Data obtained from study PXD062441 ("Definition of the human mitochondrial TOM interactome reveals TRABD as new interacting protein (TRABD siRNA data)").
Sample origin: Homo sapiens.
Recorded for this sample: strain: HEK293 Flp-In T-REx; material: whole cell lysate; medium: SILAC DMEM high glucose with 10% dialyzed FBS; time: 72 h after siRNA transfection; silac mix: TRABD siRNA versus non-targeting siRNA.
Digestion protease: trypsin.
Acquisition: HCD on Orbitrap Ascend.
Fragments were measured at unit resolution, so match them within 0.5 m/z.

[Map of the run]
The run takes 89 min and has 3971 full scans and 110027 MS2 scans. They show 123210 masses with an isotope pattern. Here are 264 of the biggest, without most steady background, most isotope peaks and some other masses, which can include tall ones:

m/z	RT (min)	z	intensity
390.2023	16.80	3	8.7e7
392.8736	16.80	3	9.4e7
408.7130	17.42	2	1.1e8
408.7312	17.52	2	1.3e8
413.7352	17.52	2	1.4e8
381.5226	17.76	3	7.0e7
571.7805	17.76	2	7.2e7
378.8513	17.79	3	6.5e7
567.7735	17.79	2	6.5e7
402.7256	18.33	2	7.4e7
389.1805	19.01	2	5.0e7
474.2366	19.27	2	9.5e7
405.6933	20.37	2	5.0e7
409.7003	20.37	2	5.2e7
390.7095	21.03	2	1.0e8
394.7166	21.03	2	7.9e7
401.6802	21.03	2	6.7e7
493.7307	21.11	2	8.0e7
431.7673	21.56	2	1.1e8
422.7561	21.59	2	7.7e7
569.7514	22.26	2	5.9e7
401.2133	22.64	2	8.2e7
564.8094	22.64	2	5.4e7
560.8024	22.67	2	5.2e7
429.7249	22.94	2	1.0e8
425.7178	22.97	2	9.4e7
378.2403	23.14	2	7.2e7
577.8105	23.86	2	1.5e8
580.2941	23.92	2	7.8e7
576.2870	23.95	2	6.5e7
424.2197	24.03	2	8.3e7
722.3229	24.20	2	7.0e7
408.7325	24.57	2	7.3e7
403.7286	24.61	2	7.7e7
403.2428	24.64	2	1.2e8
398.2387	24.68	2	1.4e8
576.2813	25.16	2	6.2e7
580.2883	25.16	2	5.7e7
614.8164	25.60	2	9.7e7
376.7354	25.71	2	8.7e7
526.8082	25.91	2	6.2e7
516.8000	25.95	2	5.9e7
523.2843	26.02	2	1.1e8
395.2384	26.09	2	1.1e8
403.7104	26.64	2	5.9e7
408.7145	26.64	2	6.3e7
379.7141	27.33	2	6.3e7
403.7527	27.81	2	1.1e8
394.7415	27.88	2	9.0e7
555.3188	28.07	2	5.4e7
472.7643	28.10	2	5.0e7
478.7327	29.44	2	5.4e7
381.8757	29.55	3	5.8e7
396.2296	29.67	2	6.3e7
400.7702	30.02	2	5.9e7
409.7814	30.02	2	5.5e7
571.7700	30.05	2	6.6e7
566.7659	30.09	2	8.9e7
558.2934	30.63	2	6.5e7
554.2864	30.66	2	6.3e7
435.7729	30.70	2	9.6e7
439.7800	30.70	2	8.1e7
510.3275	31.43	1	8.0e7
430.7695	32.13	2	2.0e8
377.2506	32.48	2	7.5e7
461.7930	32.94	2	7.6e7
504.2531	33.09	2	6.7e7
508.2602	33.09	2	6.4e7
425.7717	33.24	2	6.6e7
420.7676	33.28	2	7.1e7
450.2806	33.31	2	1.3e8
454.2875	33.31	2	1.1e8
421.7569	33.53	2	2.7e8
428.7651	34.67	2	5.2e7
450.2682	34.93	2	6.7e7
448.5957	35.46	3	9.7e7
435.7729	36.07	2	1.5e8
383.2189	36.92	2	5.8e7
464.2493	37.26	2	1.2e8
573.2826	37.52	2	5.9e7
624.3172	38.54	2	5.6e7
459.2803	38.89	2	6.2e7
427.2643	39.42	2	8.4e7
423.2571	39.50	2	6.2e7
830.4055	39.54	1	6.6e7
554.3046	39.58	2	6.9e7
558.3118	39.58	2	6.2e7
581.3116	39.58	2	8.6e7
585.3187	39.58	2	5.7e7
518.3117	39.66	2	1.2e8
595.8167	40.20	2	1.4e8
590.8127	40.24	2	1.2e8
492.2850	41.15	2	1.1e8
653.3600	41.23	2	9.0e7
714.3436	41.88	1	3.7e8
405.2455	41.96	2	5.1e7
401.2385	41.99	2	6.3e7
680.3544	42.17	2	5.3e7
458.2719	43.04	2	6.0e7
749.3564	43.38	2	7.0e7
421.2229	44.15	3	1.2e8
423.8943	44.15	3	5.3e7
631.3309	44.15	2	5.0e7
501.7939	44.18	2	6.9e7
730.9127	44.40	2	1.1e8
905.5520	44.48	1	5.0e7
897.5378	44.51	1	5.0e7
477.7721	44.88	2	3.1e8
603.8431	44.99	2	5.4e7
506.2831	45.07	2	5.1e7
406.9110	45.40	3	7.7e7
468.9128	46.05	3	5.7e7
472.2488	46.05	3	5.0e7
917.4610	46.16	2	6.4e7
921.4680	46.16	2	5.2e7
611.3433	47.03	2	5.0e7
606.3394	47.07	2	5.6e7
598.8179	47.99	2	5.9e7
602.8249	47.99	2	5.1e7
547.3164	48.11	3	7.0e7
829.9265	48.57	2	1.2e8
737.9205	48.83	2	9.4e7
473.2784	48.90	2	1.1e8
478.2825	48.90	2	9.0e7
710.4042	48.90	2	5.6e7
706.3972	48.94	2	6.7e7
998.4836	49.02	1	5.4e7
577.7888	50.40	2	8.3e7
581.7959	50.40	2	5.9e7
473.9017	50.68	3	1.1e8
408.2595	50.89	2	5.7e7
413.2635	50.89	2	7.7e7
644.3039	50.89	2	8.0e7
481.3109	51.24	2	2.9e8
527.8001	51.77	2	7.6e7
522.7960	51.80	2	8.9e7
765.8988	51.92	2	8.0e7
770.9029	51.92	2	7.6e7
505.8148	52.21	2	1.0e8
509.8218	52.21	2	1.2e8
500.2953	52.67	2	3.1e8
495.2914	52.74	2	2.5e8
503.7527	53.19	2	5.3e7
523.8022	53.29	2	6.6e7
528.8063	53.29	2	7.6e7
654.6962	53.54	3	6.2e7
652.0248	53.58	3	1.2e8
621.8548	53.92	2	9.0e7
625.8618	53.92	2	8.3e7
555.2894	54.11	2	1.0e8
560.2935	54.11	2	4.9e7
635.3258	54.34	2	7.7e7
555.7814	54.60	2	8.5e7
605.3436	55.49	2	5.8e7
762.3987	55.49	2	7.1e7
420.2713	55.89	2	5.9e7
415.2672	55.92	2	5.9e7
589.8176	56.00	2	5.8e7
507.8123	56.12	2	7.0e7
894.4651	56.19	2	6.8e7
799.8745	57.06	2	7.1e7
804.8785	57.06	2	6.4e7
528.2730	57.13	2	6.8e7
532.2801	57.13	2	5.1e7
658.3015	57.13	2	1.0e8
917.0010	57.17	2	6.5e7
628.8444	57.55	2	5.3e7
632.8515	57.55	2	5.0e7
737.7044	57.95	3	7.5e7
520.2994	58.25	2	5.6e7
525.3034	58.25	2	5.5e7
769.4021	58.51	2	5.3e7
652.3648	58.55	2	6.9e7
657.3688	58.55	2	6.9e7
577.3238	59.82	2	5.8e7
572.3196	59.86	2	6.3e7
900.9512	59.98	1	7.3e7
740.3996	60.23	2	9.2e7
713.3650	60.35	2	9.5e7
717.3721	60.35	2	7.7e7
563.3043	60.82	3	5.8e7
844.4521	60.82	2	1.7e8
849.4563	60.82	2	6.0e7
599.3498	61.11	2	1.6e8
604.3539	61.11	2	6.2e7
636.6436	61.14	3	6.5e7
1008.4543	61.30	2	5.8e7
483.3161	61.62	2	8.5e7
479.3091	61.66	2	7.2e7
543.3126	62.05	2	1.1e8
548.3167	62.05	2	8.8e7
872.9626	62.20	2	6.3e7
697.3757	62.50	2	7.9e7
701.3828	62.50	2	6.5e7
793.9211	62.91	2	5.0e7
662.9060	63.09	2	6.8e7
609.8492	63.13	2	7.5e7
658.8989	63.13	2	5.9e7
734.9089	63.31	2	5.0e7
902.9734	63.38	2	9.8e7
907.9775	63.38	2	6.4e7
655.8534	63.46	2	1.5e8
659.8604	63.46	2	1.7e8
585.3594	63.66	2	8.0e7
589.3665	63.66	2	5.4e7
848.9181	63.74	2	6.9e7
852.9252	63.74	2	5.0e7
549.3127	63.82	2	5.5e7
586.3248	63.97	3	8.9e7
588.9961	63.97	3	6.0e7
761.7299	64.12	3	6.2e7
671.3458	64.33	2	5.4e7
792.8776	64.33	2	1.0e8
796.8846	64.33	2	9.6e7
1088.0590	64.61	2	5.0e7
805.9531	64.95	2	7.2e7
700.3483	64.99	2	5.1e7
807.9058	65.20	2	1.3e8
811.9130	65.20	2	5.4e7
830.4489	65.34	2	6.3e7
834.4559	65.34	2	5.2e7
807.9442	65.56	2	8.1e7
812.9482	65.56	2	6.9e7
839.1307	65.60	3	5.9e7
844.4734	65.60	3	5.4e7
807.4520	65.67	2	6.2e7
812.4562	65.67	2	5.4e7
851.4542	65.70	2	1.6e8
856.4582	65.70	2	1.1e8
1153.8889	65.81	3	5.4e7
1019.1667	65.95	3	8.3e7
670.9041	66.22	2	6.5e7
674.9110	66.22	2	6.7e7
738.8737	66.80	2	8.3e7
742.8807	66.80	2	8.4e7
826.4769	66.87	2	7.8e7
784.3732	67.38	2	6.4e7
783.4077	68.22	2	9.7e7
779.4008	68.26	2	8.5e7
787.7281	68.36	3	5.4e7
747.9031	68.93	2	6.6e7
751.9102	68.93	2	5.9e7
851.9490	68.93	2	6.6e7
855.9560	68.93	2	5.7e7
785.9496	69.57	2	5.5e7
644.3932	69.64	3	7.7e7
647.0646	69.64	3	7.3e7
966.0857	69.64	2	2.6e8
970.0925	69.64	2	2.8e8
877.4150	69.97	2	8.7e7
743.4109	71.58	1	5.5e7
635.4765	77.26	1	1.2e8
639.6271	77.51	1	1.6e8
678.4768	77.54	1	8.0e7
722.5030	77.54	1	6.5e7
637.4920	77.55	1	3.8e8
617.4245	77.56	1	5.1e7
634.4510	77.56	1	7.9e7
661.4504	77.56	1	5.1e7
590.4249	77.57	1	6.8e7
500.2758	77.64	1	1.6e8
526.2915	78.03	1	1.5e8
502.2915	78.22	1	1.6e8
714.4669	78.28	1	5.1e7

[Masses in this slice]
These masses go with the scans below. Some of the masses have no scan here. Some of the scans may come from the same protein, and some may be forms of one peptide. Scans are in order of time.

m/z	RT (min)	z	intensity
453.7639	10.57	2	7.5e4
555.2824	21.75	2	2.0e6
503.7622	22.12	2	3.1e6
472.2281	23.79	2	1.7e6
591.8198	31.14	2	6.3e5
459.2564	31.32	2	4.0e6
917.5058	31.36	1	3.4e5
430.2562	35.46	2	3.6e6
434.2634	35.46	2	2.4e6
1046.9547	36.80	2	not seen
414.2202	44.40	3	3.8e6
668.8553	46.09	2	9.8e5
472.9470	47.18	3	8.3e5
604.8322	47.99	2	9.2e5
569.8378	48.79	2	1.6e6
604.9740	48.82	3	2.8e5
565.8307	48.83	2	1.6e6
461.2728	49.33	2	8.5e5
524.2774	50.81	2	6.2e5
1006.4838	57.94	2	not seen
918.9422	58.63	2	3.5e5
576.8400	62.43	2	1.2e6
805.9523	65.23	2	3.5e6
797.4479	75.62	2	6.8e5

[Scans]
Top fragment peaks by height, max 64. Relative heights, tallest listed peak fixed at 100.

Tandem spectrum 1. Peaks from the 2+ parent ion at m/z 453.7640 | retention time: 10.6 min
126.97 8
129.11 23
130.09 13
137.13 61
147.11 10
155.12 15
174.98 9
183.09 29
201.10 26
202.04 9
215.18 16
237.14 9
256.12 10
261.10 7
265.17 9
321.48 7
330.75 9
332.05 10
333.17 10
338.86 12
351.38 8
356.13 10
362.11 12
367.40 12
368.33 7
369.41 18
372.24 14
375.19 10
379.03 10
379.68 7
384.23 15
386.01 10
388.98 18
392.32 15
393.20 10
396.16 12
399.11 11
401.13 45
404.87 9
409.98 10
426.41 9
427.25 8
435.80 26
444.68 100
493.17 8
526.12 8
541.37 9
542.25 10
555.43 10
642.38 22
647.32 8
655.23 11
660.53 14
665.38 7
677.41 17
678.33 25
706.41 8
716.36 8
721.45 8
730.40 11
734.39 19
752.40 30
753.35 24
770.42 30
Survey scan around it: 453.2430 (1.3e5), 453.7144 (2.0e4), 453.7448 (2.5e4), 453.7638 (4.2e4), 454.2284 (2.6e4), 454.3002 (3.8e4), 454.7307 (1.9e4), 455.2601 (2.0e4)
Fragment ions: 155.12 [y1 +K[+8.0142]], 256.12 [y2 +T], 369.41 [y3 +L], 426.41 [y4 +G], 555.43 [y5 +E], 642.38 [y6 +S], 770.42 [y7 +Q], 265.17 [b2 +K[+8.0142]Q], 752.40 [b7], 137.13 [y1-H2O], 734.39 [b7-H2O], 237.14 [a2], 444.68 [p-H2O++]
Rank 1: K[+8.0142]QSEGLTK[+8.0142]
How sure: confident, 99%
Protein: B-cell receptor-associated protein 31 (BCAP31, P51572)

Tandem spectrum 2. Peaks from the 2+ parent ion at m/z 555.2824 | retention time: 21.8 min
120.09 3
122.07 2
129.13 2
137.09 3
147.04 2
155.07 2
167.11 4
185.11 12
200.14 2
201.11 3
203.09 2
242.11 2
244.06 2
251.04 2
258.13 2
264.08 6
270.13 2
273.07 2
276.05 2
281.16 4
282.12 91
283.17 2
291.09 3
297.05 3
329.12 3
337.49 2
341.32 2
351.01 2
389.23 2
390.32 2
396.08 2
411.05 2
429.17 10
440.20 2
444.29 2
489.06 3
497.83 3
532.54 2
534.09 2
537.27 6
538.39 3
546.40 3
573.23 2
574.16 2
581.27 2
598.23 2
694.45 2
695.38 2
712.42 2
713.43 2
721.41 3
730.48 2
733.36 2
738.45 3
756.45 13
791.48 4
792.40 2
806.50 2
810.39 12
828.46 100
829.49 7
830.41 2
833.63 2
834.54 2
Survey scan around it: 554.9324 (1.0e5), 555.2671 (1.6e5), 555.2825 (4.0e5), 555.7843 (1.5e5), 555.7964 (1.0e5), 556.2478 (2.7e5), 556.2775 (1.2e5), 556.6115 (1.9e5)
Fragment ions: 185.11 [y1 +R[+10.0083]], 282.12 [y2 +P], 429.17 [b3 +R[+10.0083]FD], 828.46 [b7], 167.11 [y1-H2O], 264.08 [y2-H2O], 297.05 [b2-NH3], 810.39 [b7-H2O], 546.40 [p-H2O++], 120.09 [imm F], 829.49 [b7 isotope]
Rank 1: R[+10.0083]FDGVQDPR[+10.0083]
How sure: fairly confident, 95%
Protein: Membrane-associated progesterone receptor component 1 (PGRMC1, O00264)

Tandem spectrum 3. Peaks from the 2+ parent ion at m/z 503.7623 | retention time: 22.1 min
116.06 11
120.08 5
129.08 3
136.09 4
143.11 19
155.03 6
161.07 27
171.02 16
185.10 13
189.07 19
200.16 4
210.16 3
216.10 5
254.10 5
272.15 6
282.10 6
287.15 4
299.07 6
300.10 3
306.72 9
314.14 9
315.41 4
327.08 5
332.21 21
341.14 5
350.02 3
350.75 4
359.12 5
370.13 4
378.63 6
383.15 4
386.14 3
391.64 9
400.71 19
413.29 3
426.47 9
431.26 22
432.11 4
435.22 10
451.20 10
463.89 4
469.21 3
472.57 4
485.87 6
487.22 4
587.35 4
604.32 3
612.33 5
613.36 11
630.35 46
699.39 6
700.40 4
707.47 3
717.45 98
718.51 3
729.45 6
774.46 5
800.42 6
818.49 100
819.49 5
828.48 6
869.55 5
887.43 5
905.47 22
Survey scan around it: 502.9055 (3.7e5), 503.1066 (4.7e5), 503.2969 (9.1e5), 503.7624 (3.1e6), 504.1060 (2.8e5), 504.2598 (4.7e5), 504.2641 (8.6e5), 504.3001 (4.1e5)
Fragment ions: 185.10 [y1 +R[+10.0083]], 332.21 [y2 +F], 431.26 [y3 +V], 630.35 [y5 +QA], 717.45 [y6 +S], 818.49 [y7 +T], 905.47 [y8 +S], 189.07 [b2 +TS], 314.14 [y2-H2O], 413.29 [y3-H2O], 612.33 [y5-H2O], 613.36 [y5-NH3], 699.39 [y6-H2O], 800.42 [y7-H2O], 400.71 [y7-H2O++], 887.43 [y8-H2O], 171.02 [b2-H2O], 272.15 [b3-H2O], 359.12 [b4-H2O], 487.22 [b5-H2O], 161.07 [a2], 120.08 [imm F], 432.11 [y3 isotope], 718.51 [y6 isotope], 819.49 [y7 isotope]
Rank 1: TSTSQAVFR[+10.0083]
How sure: confident, 99%
Protein: Aspartate--tRNA ligase, cytoplasmic (DARS1, P14868)

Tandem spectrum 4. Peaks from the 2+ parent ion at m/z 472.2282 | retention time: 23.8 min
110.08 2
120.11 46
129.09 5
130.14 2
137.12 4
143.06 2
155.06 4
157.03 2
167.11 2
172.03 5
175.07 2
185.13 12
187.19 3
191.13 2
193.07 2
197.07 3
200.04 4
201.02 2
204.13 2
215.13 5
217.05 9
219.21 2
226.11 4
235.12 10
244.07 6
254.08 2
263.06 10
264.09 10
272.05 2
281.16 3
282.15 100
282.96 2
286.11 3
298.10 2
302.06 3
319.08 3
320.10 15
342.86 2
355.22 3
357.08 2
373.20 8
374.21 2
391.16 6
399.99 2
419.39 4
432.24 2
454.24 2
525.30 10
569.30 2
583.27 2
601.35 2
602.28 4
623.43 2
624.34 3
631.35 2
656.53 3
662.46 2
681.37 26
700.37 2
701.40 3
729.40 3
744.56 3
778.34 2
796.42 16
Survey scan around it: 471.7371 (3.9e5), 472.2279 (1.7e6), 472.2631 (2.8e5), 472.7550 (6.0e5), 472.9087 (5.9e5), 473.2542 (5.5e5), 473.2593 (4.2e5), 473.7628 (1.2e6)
Compared with scan 2, this peptide measures about 166.11 Da lighter. The peaks in common include scan 2's y1 and y2. Shifted by that mass: that scan's b3 to 263.06 (b2 here).
Fragment ions: 185.13 [y1 +R[+10.0083]], 282.15 [y2 +P], 525.30 [y4 +QD], 624.34 [y5 +V], 681.37 [y6 +G], 796.42 [y7 +D], 263.06 [b2 +FD], 320.10 [b3 +G], 167.11 [y1-H2O], 302.06 [b3-H2O], 235.12 [a2]
Rank 1: FDGVQDPR[+10.0083]
How sure: confident, 99%
Protein: Membrane-associated progesterone receptor component 1 (PGRMC1, O00264)

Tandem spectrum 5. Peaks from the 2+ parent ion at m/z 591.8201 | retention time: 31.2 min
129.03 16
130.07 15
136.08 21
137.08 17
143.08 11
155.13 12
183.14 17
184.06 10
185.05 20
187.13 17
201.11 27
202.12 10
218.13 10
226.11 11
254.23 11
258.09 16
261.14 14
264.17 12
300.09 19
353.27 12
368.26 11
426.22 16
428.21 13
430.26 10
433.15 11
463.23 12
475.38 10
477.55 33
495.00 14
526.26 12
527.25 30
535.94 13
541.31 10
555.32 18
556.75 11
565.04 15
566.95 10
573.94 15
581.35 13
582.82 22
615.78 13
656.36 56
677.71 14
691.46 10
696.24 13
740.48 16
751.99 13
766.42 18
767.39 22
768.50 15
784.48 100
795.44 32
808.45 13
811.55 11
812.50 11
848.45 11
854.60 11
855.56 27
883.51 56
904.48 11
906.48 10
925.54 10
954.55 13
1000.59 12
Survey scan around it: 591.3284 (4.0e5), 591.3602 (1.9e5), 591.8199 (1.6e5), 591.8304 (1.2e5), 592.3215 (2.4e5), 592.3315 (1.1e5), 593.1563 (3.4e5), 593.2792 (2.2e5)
Fragment ions: 185.05 [y1 +R[+10.0083]], 426.22 [y3 +QI], 555.32 [y4 +E], 656.36 [y5 +T], 784.48 [y6 +Q], 883.51 [y7 +V], 187.13 [b2 +EG], 300.09 [b3 +I], 527.25 [b5 +VQ], 766.42 [y6-H2O], 767.39 [y6-NH3], 582.82 [p-H2O++]
Rank 1: EGIVQTEQIR[+10.0083]
How sure: confident, 99%
Protein: Parafibromin (CDC73, Q6P1J9)

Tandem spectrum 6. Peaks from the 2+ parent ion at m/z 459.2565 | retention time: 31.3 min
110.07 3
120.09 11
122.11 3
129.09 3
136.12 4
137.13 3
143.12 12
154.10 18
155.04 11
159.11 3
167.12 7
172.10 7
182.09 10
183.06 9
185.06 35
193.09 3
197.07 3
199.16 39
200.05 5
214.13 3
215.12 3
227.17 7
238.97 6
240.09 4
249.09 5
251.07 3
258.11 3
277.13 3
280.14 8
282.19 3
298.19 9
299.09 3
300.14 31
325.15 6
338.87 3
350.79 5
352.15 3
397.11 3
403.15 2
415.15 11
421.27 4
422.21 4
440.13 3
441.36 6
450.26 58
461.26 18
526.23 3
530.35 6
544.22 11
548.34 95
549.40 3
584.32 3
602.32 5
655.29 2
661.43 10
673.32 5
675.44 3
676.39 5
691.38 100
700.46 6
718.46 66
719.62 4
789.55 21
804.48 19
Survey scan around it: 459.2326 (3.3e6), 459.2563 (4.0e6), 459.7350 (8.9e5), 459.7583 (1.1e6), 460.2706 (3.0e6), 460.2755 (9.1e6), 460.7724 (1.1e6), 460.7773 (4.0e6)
Fragment ions: 185.06 [y1 +R[+10.0083]], 298.19 [y2 +I], 461.26 [y3 +Y], 548.34 [y4 +S], 661.43 [y5 +L], 718.46 [y6 +G], 789.55 [y7 +A], 167.12 [y1-H2O], 530.35 [y4-H2O], 700.46 [y6-H2O], 182.09 [b2-H2O], 352.15 [b4-H2O], 602.32 [b6-H2O], 172.10 [a2], 450.26 [p-H2O++], 136.12 [imm Y], 549.40 [y4 isotope], 719.62 [y6 isotope]
Rank 1: QAGLSYIR[+10.0083]
How sure: confident, 99%
Protein: ATP synthase subunit epsilon-like protein, mitochondrial (ATP5F1EP2, Q5VTU8) (or a close relative)

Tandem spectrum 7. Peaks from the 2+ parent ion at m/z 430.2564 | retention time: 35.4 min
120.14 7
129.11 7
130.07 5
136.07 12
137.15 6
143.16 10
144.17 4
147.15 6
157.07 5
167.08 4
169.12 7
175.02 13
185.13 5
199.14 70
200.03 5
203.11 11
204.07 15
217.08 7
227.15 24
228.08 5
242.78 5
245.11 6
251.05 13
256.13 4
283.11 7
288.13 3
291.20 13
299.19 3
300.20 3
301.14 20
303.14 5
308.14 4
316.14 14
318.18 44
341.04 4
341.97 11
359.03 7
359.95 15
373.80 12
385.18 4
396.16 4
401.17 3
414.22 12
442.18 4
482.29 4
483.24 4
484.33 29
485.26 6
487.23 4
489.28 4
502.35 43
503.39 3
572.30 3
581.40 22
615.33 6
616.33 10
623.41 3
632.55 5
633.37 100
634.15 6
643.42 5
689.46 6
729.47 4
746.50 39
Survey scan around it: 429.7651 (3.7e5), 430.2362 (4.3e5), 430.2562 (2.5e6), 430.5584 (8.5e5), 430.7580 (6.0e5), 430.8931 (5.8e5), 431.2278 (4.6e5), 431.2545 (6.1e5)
Fragment ions: 147.15 [y1 +K], 204.07 [y2 +G], 318.18 [y3 +N], 502.35 [y5 +AI], 633.37 [y6 +M], 746.50 [y7 +L], 373.80 [y7++], 227.15 [b2 +IL], 129.11 [y1-H2O], 300.20 [y3-H2O], 301.14 [y3-NH3], 414.22 [y4-NH3], 484.33 [y5-H2O], 615.33 [y6-H2O], 616.33 [y6-NH3], 729.47 [y7-NH3], 199.14 [a2], 503.39 [y5 isotope]
Rank 1: ILMAINGK
How sure: confident, 99%
Protein: Membrane-associated progesterone receptor component 1 (PGRMC1, O00264)

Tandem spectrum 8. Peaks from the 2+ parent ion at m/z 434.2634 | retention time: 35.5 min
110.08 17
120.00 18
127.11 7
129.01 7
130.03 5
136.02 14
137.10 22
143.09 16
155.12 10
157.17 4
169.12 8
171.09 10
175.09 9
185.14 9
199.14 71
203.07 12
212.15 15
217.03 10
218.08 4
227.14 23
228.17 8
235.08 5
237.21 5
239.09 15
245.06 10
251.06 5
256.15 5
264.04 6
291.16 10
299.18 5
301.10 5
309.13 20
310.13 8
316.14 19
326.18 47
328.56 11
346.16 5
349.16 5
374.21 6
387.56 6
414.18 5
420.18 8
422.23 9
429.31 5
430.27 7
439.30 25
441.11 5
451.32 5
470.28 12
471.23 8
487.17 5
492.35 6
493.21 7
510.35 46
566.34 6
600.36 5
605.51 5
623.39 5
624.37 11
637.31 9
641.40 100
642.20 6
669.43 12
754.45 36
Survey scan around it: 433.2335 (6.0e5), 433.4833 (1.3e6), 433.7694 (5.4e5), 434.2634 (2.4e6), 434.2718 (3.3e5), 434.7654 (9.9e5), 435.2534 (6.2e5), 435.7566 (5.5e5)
Against scan 7, this peptide measures about 8.01 Da heavier. The peaks in common include scan 7's b2. Moved by the same mass: that scan's y1 to 155.12, y2 to 212.15, y3 to 326.18, y5 to 510.35, y6 to 641.40.
Fragment ions: 155.12 [y1 +K[+8.0142]], 212.15 [y2 +G], 326.18 [y3 +N], 439.30 [y4 +I], 510.35 [y5 +A], 641.40 [y6 +M], 754.45 [y7 +L], 227.14 [b2 +IL], 429.31 [b4 +MA], 137.10 [y1-H2O], 309.13 [y3-NH3], 422.23 [y4-NH3], 492.35 [y5-H2O], 493.21 [y5-NH3], 623.39 [y6-H2O], 624.37 [y6-NH3], 199.14 [a2]
Rank 1: ILMAINGK[+8.0142]
How sure: confident, 99%
Protein: Membrane-associated progesterone receptor component 1 (PGRMC1, O00264)

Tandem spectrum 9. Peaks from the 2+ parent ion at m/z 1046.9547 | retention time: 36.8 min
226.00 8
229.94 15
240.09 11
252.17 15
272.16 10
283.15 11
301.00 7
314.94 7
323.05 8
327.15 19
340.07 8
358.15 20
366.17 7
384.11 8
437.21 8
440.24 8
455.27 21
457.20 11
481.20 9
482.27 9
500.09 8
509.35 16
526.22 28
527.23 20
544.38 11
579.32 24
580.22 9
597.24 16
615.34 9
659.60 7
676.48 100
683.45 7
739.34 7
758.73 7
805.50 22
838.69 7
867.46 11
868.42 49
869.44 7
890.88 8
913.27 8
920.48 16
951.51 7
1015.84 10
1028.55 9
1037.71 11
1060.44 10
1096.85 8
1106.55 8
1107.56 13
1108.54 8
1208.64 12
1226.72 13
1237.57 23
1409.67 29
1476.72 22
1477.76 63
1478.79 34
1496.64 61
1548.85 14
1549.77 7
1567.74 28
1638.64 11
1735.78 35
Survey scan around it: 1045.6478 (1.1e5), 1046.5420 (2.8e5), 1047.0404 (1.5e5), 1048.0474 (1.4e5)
Fragment ions: 272.16 [y2 +PR], 482.27 [y4 +PL], 579.32 [y5 +P], 676.48 [y6 +P], 805.50 [y7 +E], 920.48 [y8 +D], 1237.57 [y11 +SDD], 1409.67 [y13 +GD], 1496.64 [y14 +S], 1567.74 [y15 +A], 1638.64 [y16 +A], 1735.78 [y17 +P], 868.42 [y17++], 229.94 [b2 +[+57.0215]-GD], 358.15 [b3 +Q], 455.27 [b4 +P], 526.22 [b5 +A], 597.24 [b6 +A], 340.07 [b3-H2O], 437.21 [b4-H2O], 509.35 [b5-NH3]
Rank 1: [+57.0215]-GDQPAASGDSDDDEPPPLPR
How sure: leaning, 65%
Other possibilities: GD[+57.0215]QPAASGDSDDDEPPPLPR, doubtful, 5%; anything else, doubtful, 30%
The site of the modification is ambiguous.
Protein: Membrane-associated progesterone receptor component 1 (PGRMC1, O00264), if the peptide is right

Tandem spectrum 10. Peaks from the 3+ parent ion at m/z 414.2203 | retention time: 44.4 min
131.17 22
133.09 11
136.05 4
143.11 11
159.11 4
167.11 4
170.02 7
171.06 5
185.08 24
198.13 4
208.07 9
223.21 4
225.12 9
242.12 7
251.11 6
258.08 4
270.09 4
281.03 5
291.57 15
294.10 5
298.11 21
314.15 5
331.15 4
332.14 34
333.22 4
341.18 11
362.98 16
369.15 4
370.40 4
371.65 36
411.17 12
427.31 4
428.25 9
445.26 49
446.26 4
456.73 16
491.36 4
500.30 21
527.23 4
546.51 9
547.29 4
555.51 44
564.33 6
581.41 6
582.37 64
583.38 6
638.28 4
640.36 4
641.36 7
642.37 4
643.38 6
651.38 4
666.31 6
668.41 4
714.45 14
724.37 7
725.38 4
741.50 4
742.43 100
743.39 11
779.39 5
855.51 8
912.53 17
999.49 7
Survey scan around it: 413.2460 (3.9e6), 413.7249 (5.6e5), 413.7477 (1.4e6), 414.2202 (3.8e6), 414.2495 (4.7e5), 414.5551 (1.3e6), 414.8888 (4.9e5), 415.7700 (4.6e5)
Fragment ions: 185.08 [y1 +R[+10.0083]], 332.14 [y2 +F], 445.26 [y3 +L], 223.21 [y3++], 582.37 [y4 +H], 742.43 [y5 +C[+57.0215]], 371.65 [y5++], 855.51 [y6 +I], 912.53 [y7 +G], 456.73 [y7++], 999.49 [y8 +S], 500.30 [y8++], 242.12 [b2 +LQ], 427.31 [y3-H2O], 555.51 [y9-H2O++], 225.12 [b2-NH3], 641.36 [b6-H2O], 779.39 [b7-NH3], 428.25 [y6++ or y3-NH3], 583.38 [y4 isotope], 743.39 [y5 isotope]
Rank 1: LQSGIC[+57.0215]HLFR[+10.0083]
How sure: confident, 99%
Protein: Aspartate--tRNA ligase, cytoplasmic (DARS1, P14868)

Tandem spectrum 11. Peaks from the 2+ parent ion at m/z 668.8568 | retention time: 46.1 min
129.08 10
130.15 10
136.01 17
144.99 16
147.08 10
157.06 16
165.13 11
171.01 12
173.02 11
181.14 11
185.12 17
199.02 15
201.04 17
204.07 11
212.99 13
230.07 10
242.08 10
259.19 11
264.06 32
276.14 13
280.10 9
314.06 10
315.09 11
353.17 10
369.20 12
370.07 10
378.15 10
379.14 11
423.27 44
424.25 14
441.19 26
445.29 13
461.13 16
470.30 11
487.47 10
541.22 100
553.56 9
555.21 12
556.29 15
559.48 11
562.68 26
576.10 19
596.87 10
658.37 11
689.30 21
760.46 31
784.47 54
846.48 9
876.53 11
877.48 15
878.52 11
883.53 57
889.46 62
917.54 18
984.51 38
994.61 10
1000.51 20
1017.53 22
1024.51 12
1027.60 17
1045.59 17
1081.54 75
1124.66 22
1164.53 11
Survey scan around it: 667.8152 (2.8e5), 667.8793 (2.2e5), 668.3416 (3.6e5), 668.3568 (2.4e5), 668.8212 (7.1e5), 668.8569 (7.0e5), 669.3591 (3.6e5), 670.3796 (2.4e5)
Fragment ions: 185.12 [y1 +R[+10.0083]], 242.08 [y2 +G], 441.19 [y4 +AQ], 556.29 [y5 +D], 784.47 [y7 +DL], 883.53 [y8 +V], 984.51 [y9 +T], 1081.54 [y10 +P], 541.22 [y10++], 157.06 [b2 +VG], 353.17 [b4 +VP], 423.27 [y4-H2O], 129.08 [a2]
Rank 1: VGVPTVDLDAQGR[+10.0083]
How sure: confident, 99%
Protein: RNA helicase aquarius (AQR, O60306)

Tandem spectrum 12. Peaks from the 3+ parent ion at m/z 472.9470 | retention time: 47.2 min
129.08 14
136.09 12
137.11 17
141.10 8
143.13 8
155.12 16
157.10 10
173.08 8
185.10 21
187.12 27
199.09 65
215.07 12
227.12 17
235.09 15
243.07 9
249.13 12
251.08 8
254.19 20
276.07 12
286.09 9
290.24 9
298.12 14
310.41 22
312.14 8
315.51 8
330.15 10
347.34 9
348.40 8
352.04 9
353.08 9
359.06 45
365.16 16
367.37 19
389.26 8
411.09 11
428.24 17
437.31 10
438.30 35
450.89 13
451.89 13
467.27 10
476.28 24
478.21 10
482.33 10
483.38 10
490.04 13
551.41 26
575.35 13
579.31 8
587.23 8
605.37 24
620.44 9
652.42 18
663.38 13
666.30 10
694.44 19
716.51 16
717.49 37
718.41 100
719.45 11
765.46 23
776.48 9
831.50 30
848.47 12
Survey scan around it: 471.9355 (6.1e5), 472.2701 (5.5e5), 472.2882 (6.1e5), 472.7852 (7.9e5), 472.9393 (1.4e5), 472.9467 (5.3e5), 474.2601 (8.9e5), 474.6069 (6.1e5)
Fragment ions: 155.12 [y1 +K[+8.0142]], 254.19 [y2 +V], 367.37 [y3 +I], 438.30 [y4 +A], 551.41 [y5 +L], 652.42 [y6 +T], 365.16 [b3 +VQH], 478.21 [b4 +I], 579.31 [b5 +T], 290.24 [b5++], 694.44 [b6 +D], 765.46 [b7 +A], 137.11 [y1-H2O], 467.27 [p-H2O+++]
Rank 1: VQHITDATLAIVK[+8.0142]
How sure: confident, 99%
Protein: Acylglycerol kinase, mitochondrial (AGK, Q53H12)

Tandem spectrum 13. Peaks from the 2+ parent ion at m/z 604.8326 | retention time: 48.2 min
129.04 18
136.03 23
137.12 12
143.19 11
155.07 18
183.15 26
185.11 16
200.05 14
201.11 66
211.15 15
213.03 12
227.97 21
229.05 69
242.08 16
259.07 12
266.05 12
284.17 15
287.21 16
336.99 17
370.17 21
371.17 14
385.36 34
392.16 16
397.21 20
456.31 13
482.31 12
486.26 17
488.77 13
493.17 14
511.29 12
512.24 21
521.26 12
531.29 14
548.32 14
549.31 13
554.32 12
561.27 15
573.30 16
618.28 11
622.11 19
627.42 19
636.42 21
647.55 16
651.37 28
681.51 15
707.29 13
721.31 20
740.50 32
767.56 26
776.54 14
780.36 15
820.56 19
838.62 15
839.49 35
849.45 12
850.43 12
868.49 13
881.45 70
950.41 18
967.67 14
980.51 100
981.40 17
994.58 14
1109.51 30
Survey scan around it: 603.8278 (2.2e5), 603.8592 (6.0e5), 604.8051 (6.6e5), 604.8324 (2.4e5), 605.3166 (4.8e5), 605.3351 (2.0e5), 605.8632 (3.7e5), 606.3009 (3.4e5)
Fragment ions: 155.07 [y1 +K[+8.0142]], 284.17 [y2 +E], 397.21 [y3 +I], 512.24 [y4 +D], 627.42 [y5 +D], 740.50 [y6 +L], 839.49 [y7 +V], 143.19 [b2 +AA], 242.08 [b3 +V], 370.17 [b4 +Q], 554.32 [a6]
Rank 1: AAVQVLDDIEK[+8.0142]
How sure: confident, 99%
Protein: Methylmalonyl-CoA mutase, mitochondrial (MMUT, P22033)

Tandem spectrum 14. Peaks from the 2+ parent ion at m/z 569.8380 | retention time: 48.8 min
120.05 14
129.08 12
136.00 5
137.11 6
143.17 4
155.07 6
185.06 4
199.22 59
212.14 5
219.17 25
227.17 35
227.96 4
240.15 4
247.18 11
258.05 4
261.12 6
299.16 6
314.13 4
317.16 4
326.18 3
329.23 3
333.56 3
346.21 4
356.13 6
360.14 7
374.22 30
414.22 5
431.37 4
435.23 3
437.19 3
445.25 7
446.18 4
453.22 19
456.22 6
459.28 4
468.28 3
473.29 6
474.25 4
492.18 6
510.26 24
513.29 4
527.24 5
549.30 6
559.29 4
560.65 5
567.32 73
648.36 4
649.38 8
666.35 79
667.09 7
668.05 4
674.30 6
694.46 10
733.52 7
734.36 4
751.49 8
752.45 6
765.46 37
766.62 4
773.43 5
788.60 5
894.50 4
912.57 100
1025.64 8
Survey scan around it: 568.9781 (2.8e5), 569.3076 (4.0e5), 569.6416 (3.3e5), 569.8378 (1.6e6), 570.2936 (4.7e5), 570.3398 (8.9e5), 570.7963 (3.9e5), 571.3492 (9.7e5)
Fragment ions: 155.07 [y1 +K[+8.0142]], 212.14 [y2 +G], 299.16 [y3 +S], 453.22 [y5 +PG], 510.26 [y6 +G], 567.32 [y7 +G], 666.35 [y8 +V], 765.46 [y9 +V], 912.57 [y10 +F], 1025.64 [y11 +I], 513.29 [y11++], 227.17 [b2 +II], 374.22 [b3 +F], 473.29 [b4 +V], 137.11 [y1-H2O], 435.23 [y5-H2O], 492.18 [y6-H2O], 549.30 [y7-H2O], 648.36 [y8-H2O], 649.38 [y8-NH3], 894.50 [y10-H2O], 199.22 [a2], 346.21 [a3], 445.25 [a4], 120.05 [imm F], 766.62 [y9 isotope]
Rank 1: IIFVVGGPGSGK[+8.0142]
How sure: confident, 99%
Protein: Adenylate kinase isoenzyme 1 (AK1, P00568)

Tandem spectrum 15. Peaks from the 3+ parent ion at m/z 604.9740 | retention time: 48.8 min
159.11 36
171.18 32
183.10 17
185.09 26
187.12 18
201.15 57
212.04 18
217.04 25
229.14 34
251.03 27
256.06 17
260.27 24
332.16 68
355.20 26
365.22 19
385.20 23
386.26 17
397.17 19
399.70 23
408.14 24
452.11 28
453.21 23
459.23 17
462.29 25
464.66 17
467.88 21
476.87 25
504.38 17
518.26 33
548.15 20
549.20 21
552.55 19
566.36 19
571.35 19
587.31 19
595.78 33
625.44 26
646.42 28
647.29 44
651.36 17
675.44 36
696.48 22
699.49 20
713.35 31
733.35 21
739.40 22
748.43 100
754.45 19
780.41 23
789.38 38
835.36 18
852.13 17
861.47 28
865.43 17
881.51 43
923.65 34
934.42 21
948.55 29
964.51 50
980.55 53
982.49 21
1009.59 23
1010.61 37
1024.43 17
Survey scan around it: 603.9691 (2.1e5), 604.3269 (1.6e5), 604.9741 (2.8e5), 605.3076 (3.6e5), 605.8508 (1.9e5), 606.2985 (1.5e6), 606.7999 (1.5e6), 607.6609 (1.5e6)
Fragment ions: 185.09 [y1 +R[+10.0083]], 332.16 [y2 +F], 518.26 [y4 +AD], 647.29 [y5 +E], 748.43 [y6 +T], 861.47 [y7 +L], 948.55 [y8 +S], 595.78 [y10++ +QN], 646.42 [y11++ +T], 865.43 [b8], 476.87 [b9++ +S], 733.35 [b7-H2O], 934.42 [b9-H2O], 467.88 [b9-H2O++]
Rank 1: LHLGTTQNSLTEADFR[+10.0083]
How sure: confident, 99%
Protein: Vacuolar protein sorting-associated protein 4B (VPS4B, O75351)

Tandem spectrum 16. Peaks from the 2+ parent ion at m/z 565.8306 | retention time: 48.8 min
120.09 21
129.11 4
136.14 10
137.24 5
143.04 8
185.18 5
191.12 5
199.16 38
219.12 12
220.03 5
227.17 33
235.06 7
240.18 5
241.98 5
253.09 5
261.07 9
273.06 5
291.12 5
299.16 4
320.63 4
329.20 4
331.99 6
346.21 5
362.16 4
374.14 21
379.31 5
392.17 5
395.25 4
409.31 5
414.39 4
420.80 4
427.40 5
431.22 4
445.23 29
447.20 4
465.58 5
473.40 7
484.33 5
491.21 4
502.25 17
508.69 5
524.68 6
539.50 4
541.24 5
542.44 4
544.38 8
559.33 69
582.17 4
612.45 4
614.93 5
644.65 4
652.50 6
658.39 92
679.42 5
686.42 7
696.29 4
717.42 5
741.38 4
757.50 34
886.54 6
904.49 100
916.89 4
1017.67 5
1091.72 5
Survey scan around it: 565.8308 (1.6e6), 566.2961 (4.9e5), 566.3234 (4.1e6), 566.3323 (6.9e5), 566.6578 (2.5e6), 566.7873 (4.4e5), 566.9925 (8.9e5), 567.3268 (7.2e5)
Relative to scan 14, the neutral mass is about 8.01 Da lighter. Shared peaks include scan 14's b2, b3 and b4. Shifted by that mass: scan 14's y3 to 291.12, y5 to 445.23, y6 to 502.25, y7 to 559.33, y8 to 658.39.
Fragment ions: 291.12 [y3 +SGK], 445.23 [y5 +PG], 502.25 [y6 +G], 559.33 [y7 +G], 658.39 [y8 +V], 757.50 [y9 +V], 379.31 [y9++], 904.49 [y10 +F], 1017.67 [y11 +I], 227.17 [b2 +II], 374.14 [b3 +F], 473.40 [b4 +V], 686.42 [b7 +VGG], 129.11 [y1-H2O], 273.06 [y3-H2O], 484.33 [y6-H2O], 541.24 [y7-H2O], 886.54 [y10-H2O], 199.16 [a2], 346.21 [a3], 544.38 [a5], 120.09 [imm F]
Rank 1: IIFVVGGPGSGK
How sure: confident, 99%
Protein: Adenylate kinase isoenzyme 1 (AK1, P00568)

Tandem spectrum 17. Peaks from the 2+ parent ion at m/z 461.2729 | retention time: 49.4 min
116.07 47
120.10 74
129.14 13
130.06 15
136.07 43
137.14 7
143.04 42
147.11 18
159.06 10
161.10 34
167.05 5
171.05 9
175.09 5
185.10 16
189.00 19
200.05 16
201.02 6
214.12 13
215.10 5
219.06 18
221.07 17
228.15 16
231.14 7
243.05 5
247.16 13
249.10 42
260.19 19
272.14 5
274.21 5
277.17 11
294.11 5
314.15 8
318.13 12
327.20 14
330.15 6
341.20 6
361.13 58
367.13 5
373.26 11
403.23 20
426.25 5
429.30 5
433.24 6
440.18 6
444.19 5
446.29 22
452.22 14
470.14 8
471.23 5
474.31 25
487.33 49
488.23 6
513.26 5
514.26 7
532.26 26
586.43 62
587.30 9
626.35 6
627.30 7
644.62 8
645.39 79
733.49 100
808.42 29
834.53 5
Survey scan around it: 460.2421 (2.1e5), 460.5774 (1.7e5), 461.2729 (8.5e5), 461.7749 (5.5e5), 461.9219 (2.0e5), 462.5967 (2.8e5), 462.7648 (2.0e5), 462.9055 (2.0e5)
Fragment ions: 147.11 [y1 +K], 260.19 [y2 +L], 373.26 [y3 +I], 487.33 [y4 +N], 586.43 [y5 +V], 733.49 [y6 +F], 834.53 [y7 +T], 189.00 [b2 +ST], 129.14 [y1-H2O], 130.06 [y1-NH3], 171.05 [b2-H2O], 318.13 [b3-H2O], 532.26 [b5-NH3], 161.10 [a2], 452.22 [p-H2O++], 120.10 [imm F], 488.23 [y4 isotope], 587.30 [y5 isotope]
Rank 1: STFVNILK
How sure: confident, 99%
Protein: Deoxycytidine kinase (DCK, P27707)

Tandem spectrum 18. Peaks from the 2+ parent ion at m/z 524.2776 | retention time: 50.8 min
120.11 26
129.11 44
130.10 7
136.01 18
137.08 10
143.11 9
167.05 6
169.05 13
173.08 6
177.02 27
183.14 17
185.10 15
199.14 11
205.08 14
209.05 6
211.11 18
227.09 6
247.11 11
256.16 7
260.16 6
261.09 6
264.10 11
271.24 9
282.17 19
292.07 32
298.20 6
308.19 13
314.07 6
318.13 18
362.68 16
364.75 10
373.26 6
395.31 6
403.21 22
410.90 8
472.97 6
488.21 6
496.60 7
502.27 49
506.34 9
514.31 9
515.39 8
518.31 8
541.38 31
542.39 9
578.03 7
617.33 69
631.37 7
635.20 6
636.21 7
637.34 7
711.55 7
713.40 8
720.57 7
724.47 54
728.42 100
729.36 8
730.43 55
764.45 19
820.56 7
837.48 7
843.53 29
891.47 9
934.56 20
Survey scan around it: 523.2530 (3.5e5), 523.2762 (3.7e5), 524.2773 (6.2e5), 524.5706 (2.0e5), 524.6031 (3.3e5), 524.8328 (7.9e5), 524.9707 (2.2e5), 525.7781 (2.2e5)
Fragment ions: 185.10 [y1 +R[+10.0083]], 282.17 [y2 +P], 502.27 [y4 +GY], 617.33 [y5 +D], 730.43 [y6 +I], 843.53 [y7 +L], 205.08 [b2 +GF], 318.13 [b3 +L], 167.05 [y1-H2O], 264.10 [y2-H2O], 713.40 [y6-NH3], 177.02 [a2], 518.31 [a5], 120.11 [imm F], 136.01 [imm Y]
Rank 1: GFLIDGYPR[+10.0083]
How sure: confident, 99%
Protein: Adenylate kinase isoenzyme 1 (AK1, P00568) (or a close relative)

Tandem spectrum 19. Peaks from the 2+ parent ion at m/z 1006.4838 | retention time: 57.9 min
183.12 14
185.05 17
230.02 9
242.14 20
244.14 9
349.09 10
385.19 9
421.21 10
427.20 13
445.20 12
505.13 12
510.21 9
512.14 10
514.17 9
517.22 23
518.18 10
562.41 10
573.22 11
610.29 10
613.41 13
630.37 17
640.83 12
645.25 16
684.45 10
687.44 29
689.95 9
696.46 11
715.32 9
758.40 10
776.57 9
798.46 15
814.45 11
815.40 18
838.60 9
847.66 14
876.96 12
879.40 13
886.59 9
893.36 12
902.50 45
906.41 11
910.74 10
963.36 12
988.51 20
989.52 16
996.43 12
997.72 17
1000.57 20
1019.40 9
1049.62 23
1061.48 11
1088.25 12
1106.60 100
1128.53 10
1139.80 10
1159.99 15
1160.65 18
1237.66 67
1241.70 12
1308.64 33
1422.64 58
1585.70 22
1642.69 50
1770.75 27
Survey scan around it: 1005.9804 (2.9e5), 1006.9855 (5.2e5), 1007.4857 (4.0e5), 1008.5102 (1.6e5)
Fragment ions: 185.05 [y1 +R[+10.0083]], 445.20 [y3 +FL], 630.37 [y5 +GQ], 687.44 [y6 +G], 815.40 [y7 +Q], 902.50 [y8 +S], 1049.62 [y9 +F], 1106.60 [y10 +G], 1237.66 [y11 +M], 1308.64 [y12 +A], 1422.64 [y13 +N], 1585.70 [y14 +Y], 1642.69 [y15 +G], 1770.75 [y16 +Q], 242.14 [b2 +LQ], 427.20 [b4 +QG], 906.41 [b8], 963.36 [b9 +G], 613.41 [y5-NH3], 798.46 [y7-NH3], 573.22 [b5-NH3], 758.40 [b7-NH3], 997.72 [p-H2O++]
Rank 1: LQQGYNAMGFSQGGQFLR[+10.0083]
How sure: confident, 99%
Protein: Palmitoyl-protein thioesterase 1 (PPT1, P50897)

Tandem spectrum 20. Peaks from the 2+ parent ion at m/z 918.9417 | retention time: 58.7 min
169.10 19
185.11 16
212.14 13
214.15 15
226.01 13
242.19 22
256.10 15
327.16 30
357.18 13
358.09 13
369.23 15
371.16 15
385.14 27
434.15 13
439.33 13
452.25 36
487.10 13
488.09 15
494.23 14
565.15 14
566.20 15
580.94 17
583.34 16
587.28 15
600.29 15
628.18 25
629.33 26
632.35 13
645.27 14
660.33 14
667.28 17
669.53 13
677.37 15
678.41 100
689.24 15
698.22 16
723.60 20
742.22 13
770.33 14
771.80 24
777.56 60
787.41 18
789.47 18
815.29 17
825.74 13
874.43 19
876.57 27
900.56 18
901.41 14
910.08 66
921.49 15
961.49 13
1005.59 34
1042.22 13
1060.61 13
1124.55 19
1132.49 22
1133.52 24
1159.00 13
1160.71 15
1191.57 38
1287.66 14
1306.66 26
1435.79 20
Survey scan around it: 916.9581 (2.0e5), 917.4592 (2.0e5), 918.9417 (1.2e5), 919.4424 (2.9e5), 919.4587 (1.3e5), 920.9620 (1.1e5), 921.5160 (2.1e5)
Fragment ions: 185.11 [y1 +R[+10.0083]], 256.10 [y2 +A], 452.25 [y4 +PV], 678.41 [y6 +PE], 777.56 [y7 +V], 876.57 [y8 +V], 1005.59 [y9 +E], 1191.57 [y10 +W], 1306.66 [y11 +D], 1435.79 [y12 +E], 242.19 [b2 +QL], 961.49 [b7], 1060.61 [b8 +V], 385.14 [b3-NH3], 628.18 [b5-H2O], 629.33 [b5-NH3], 815.29 [b6-NH3], 214.15 [a2], 910.08 [p-H2O++]
Rank 1: QLC[+57.0215]EDWEVVPEPVAR[+10.0083]
How sure: confident, 99%
Protein: Deoxycytidine kinase (DCK, P27707)

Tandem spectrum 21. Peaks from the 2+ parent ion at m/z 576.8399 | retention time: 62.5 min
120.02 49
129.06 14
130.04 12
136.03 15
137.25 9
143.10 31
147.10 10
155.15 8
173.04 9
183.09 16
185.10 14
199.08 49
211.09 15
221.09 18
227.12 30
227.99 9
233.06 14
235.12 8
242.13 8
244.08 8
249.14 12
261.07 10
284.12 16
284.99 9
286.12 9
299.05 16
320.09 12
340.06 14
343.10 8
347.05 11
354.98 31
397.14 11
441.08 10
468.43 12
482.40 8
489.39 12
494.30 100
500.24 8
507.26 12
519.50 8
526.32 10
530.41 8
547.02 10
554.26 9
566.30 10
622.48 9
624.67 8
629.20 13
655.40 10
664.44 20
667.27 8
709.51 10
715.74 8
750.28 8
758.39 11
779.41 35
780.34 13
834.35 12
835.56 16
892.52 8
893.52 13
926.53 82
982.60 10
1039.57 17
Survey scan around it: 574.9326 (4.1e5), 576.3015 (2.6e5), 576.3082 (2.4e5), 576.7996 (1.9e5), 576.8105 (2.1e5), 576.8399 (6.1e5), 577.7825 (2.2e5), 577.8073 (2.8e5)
Fragment ions: 155.15 [y1 +K[+8.0142]], 284.12 [y2 +E], 397.14 [y3 +L], 494.30 [y4 +P], 664.44 [y6 +GI], 779.41 [y7 +D], 926.53 [y8 +F], 1039.57 [y9 +L], 227.12 [b2 +IL], 489.39 [b4 +FD], 199.08 [a2], 120.02 [imm F], 780.34 [y7 isotope]
Rank 1: ILFDGIPLEK[+8.0142]
How sure: confident, 99%
Protein: Methylmalonyl-CoA mutase, mitochondrial (MMUT, P22033)

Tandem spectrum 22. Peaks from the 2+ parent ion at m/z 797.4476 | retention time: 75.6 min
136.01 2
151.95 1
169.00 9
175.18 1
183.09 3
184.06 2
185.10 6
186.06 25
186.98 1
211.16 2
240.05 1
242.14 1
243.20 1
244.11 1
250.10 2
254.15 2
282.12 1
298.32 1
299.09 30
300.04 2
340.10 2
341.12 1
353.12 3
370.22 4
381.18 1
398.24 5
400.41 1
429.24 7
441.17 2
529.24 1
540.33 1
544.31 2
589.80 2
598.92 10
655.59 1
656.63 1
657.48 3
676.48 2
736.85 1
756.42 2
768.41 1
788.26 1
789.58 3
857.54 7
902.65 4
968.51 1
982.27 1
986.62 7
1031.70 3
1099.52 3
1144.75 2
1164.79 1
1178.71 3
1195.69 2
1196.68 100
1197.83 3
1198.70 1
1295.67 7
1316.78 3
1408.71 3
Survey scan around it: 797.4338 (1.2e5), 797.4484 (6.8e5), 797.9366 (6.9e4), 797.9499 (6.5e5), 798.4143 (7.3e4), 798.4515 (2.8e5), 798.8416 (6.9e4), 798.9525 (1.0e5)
Fragment ions: 185.10 [y1 +R[+10.0083]], 429.24 [y3 +ML], 657.48 [y5 +LD], 756.42 [y6 +V], 857.54 [y7 +T], 986.62 [y8 +E], 1099.52 [y9 +L], 1196.68 [y10 +P], 598.92 [y10++], 1295.67 [y11 +V], 1408.71 [y12 +L], 186.06 [b2 +GQ], 299.09 [b3 +L], 398.24 [b4 +V], 1178.71 [y10-H2O], 169.00 [b2-NH3], 370.22 [a4], 1197.83 [y10 isotope]
Rank 1: GQLVPLETVLDMLR[+10.0083]
How sure: confident, 99%
Protein: Adenylate kinase isoenzyme 1 (AK1, P00568)

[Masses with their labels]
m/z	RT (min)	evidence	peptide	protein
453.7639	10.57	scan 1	K[+8.0142]QSEGLTK[+8.0142]	BCAP31
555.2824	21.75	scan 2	R[+10.0083]FDGVQDPR[+10.0083]	PGRMC1
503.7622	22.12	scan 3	TSTSQAVFR[+10.0083]	DARS1
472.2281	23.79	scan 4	FDGVQDPR[+10.0083]	PGRMC1
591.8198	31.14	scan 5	EGIVQTEQIR[+10.0083]	CDC73
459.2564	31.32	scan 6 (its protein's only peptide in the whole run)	QAGLSYIR[+10.0083]	ATP5F1EP2 (or a close relative) (rests on one peptide)
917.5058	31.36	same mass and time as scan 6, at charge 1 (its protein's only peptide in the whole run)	QAGLSYIR[+10.0083]	ATP5F1EP2 (or a close relative) (rests on one peptide)
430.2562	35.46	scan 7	ILMAINGK	PGRMC1
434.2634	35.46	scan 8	ILMAINGK[+8.0142]	PGRMC1
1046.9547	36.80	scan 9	[+57.0215]-GDQPAASGDSDDDEPPPLPR (uncertain)	PGRMC1, if the peptide is right
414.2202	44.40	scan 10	LQSGIC[+57.0215]HLFR[+10.0083]	DARS1
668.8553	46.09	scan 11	VGVPTVDLDAQGR[+10.0083]	AQR
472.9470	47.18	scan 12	VQHITDATLAIVK[+8.0142]	AGK
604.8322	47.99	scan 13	AAVQVLDDIEK[+8.0142]	MMUT
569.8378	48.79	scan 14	IIFVVGGPGSGK[+8.0142]	AK1
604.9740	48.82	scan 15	LHLGTTQNSLTEADFR[+10.0083]	VPS4B
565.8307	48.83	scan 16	IIFVVGGPGSGK	AK1
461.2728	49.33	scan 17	STFVNILK	DCK
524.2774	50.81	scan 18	GFLIDGYPR[+10.0083]	AK1 (or a close relative)
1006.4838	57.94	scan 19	LQQGYNAMGFSQGGQFLR[+10.0083]	PPT1
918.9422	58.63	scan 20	QLC[+57.0215]EDWEVVPEPVAR[+10.0083]	DCK
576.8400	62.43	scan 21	ILFDGIPLEK[+8.0142]	MMUT
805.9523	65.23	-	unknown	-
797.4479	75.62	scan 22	GQLVPLETVLDMLR[+10.0083]	AK1

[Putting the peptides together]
- Scans 2, 4, 7 and 8: 3 peptides of Membrane-associated progesterone receptor component 1 (PGRMC1, O00264). These scans cover residues 80-96 of its 195 residues. Scan 9 may belong here too.
- Scans 3 and 10: 2 peptides of Aspartate--tRNA ligase, cytoplasmic (DARS1, P14868). These scans cover residues 189-207 of its 501 residues.
- Scans 13 and 21: 2 peptides of Methylmalonyl-CoA mutase, mitochondrial (MMUT, P22033). These scans cover residues 172-181 and 731-741 of its 750 residues.
- Scans 14, 16, 18 and 22: 3 peptides of Adenylate kinase isoenzyme 1 (AK1, P00568). These scans cover residues 10-21, 64-77 and 89-97 of its 194 residues. 1 of the peptides could also come from a close relative.
- Scans 17 and 20: 2 peptides of Deoxycytidine kinase (DCK, P27707). These scans cover residues 35-57 of its 260 residues.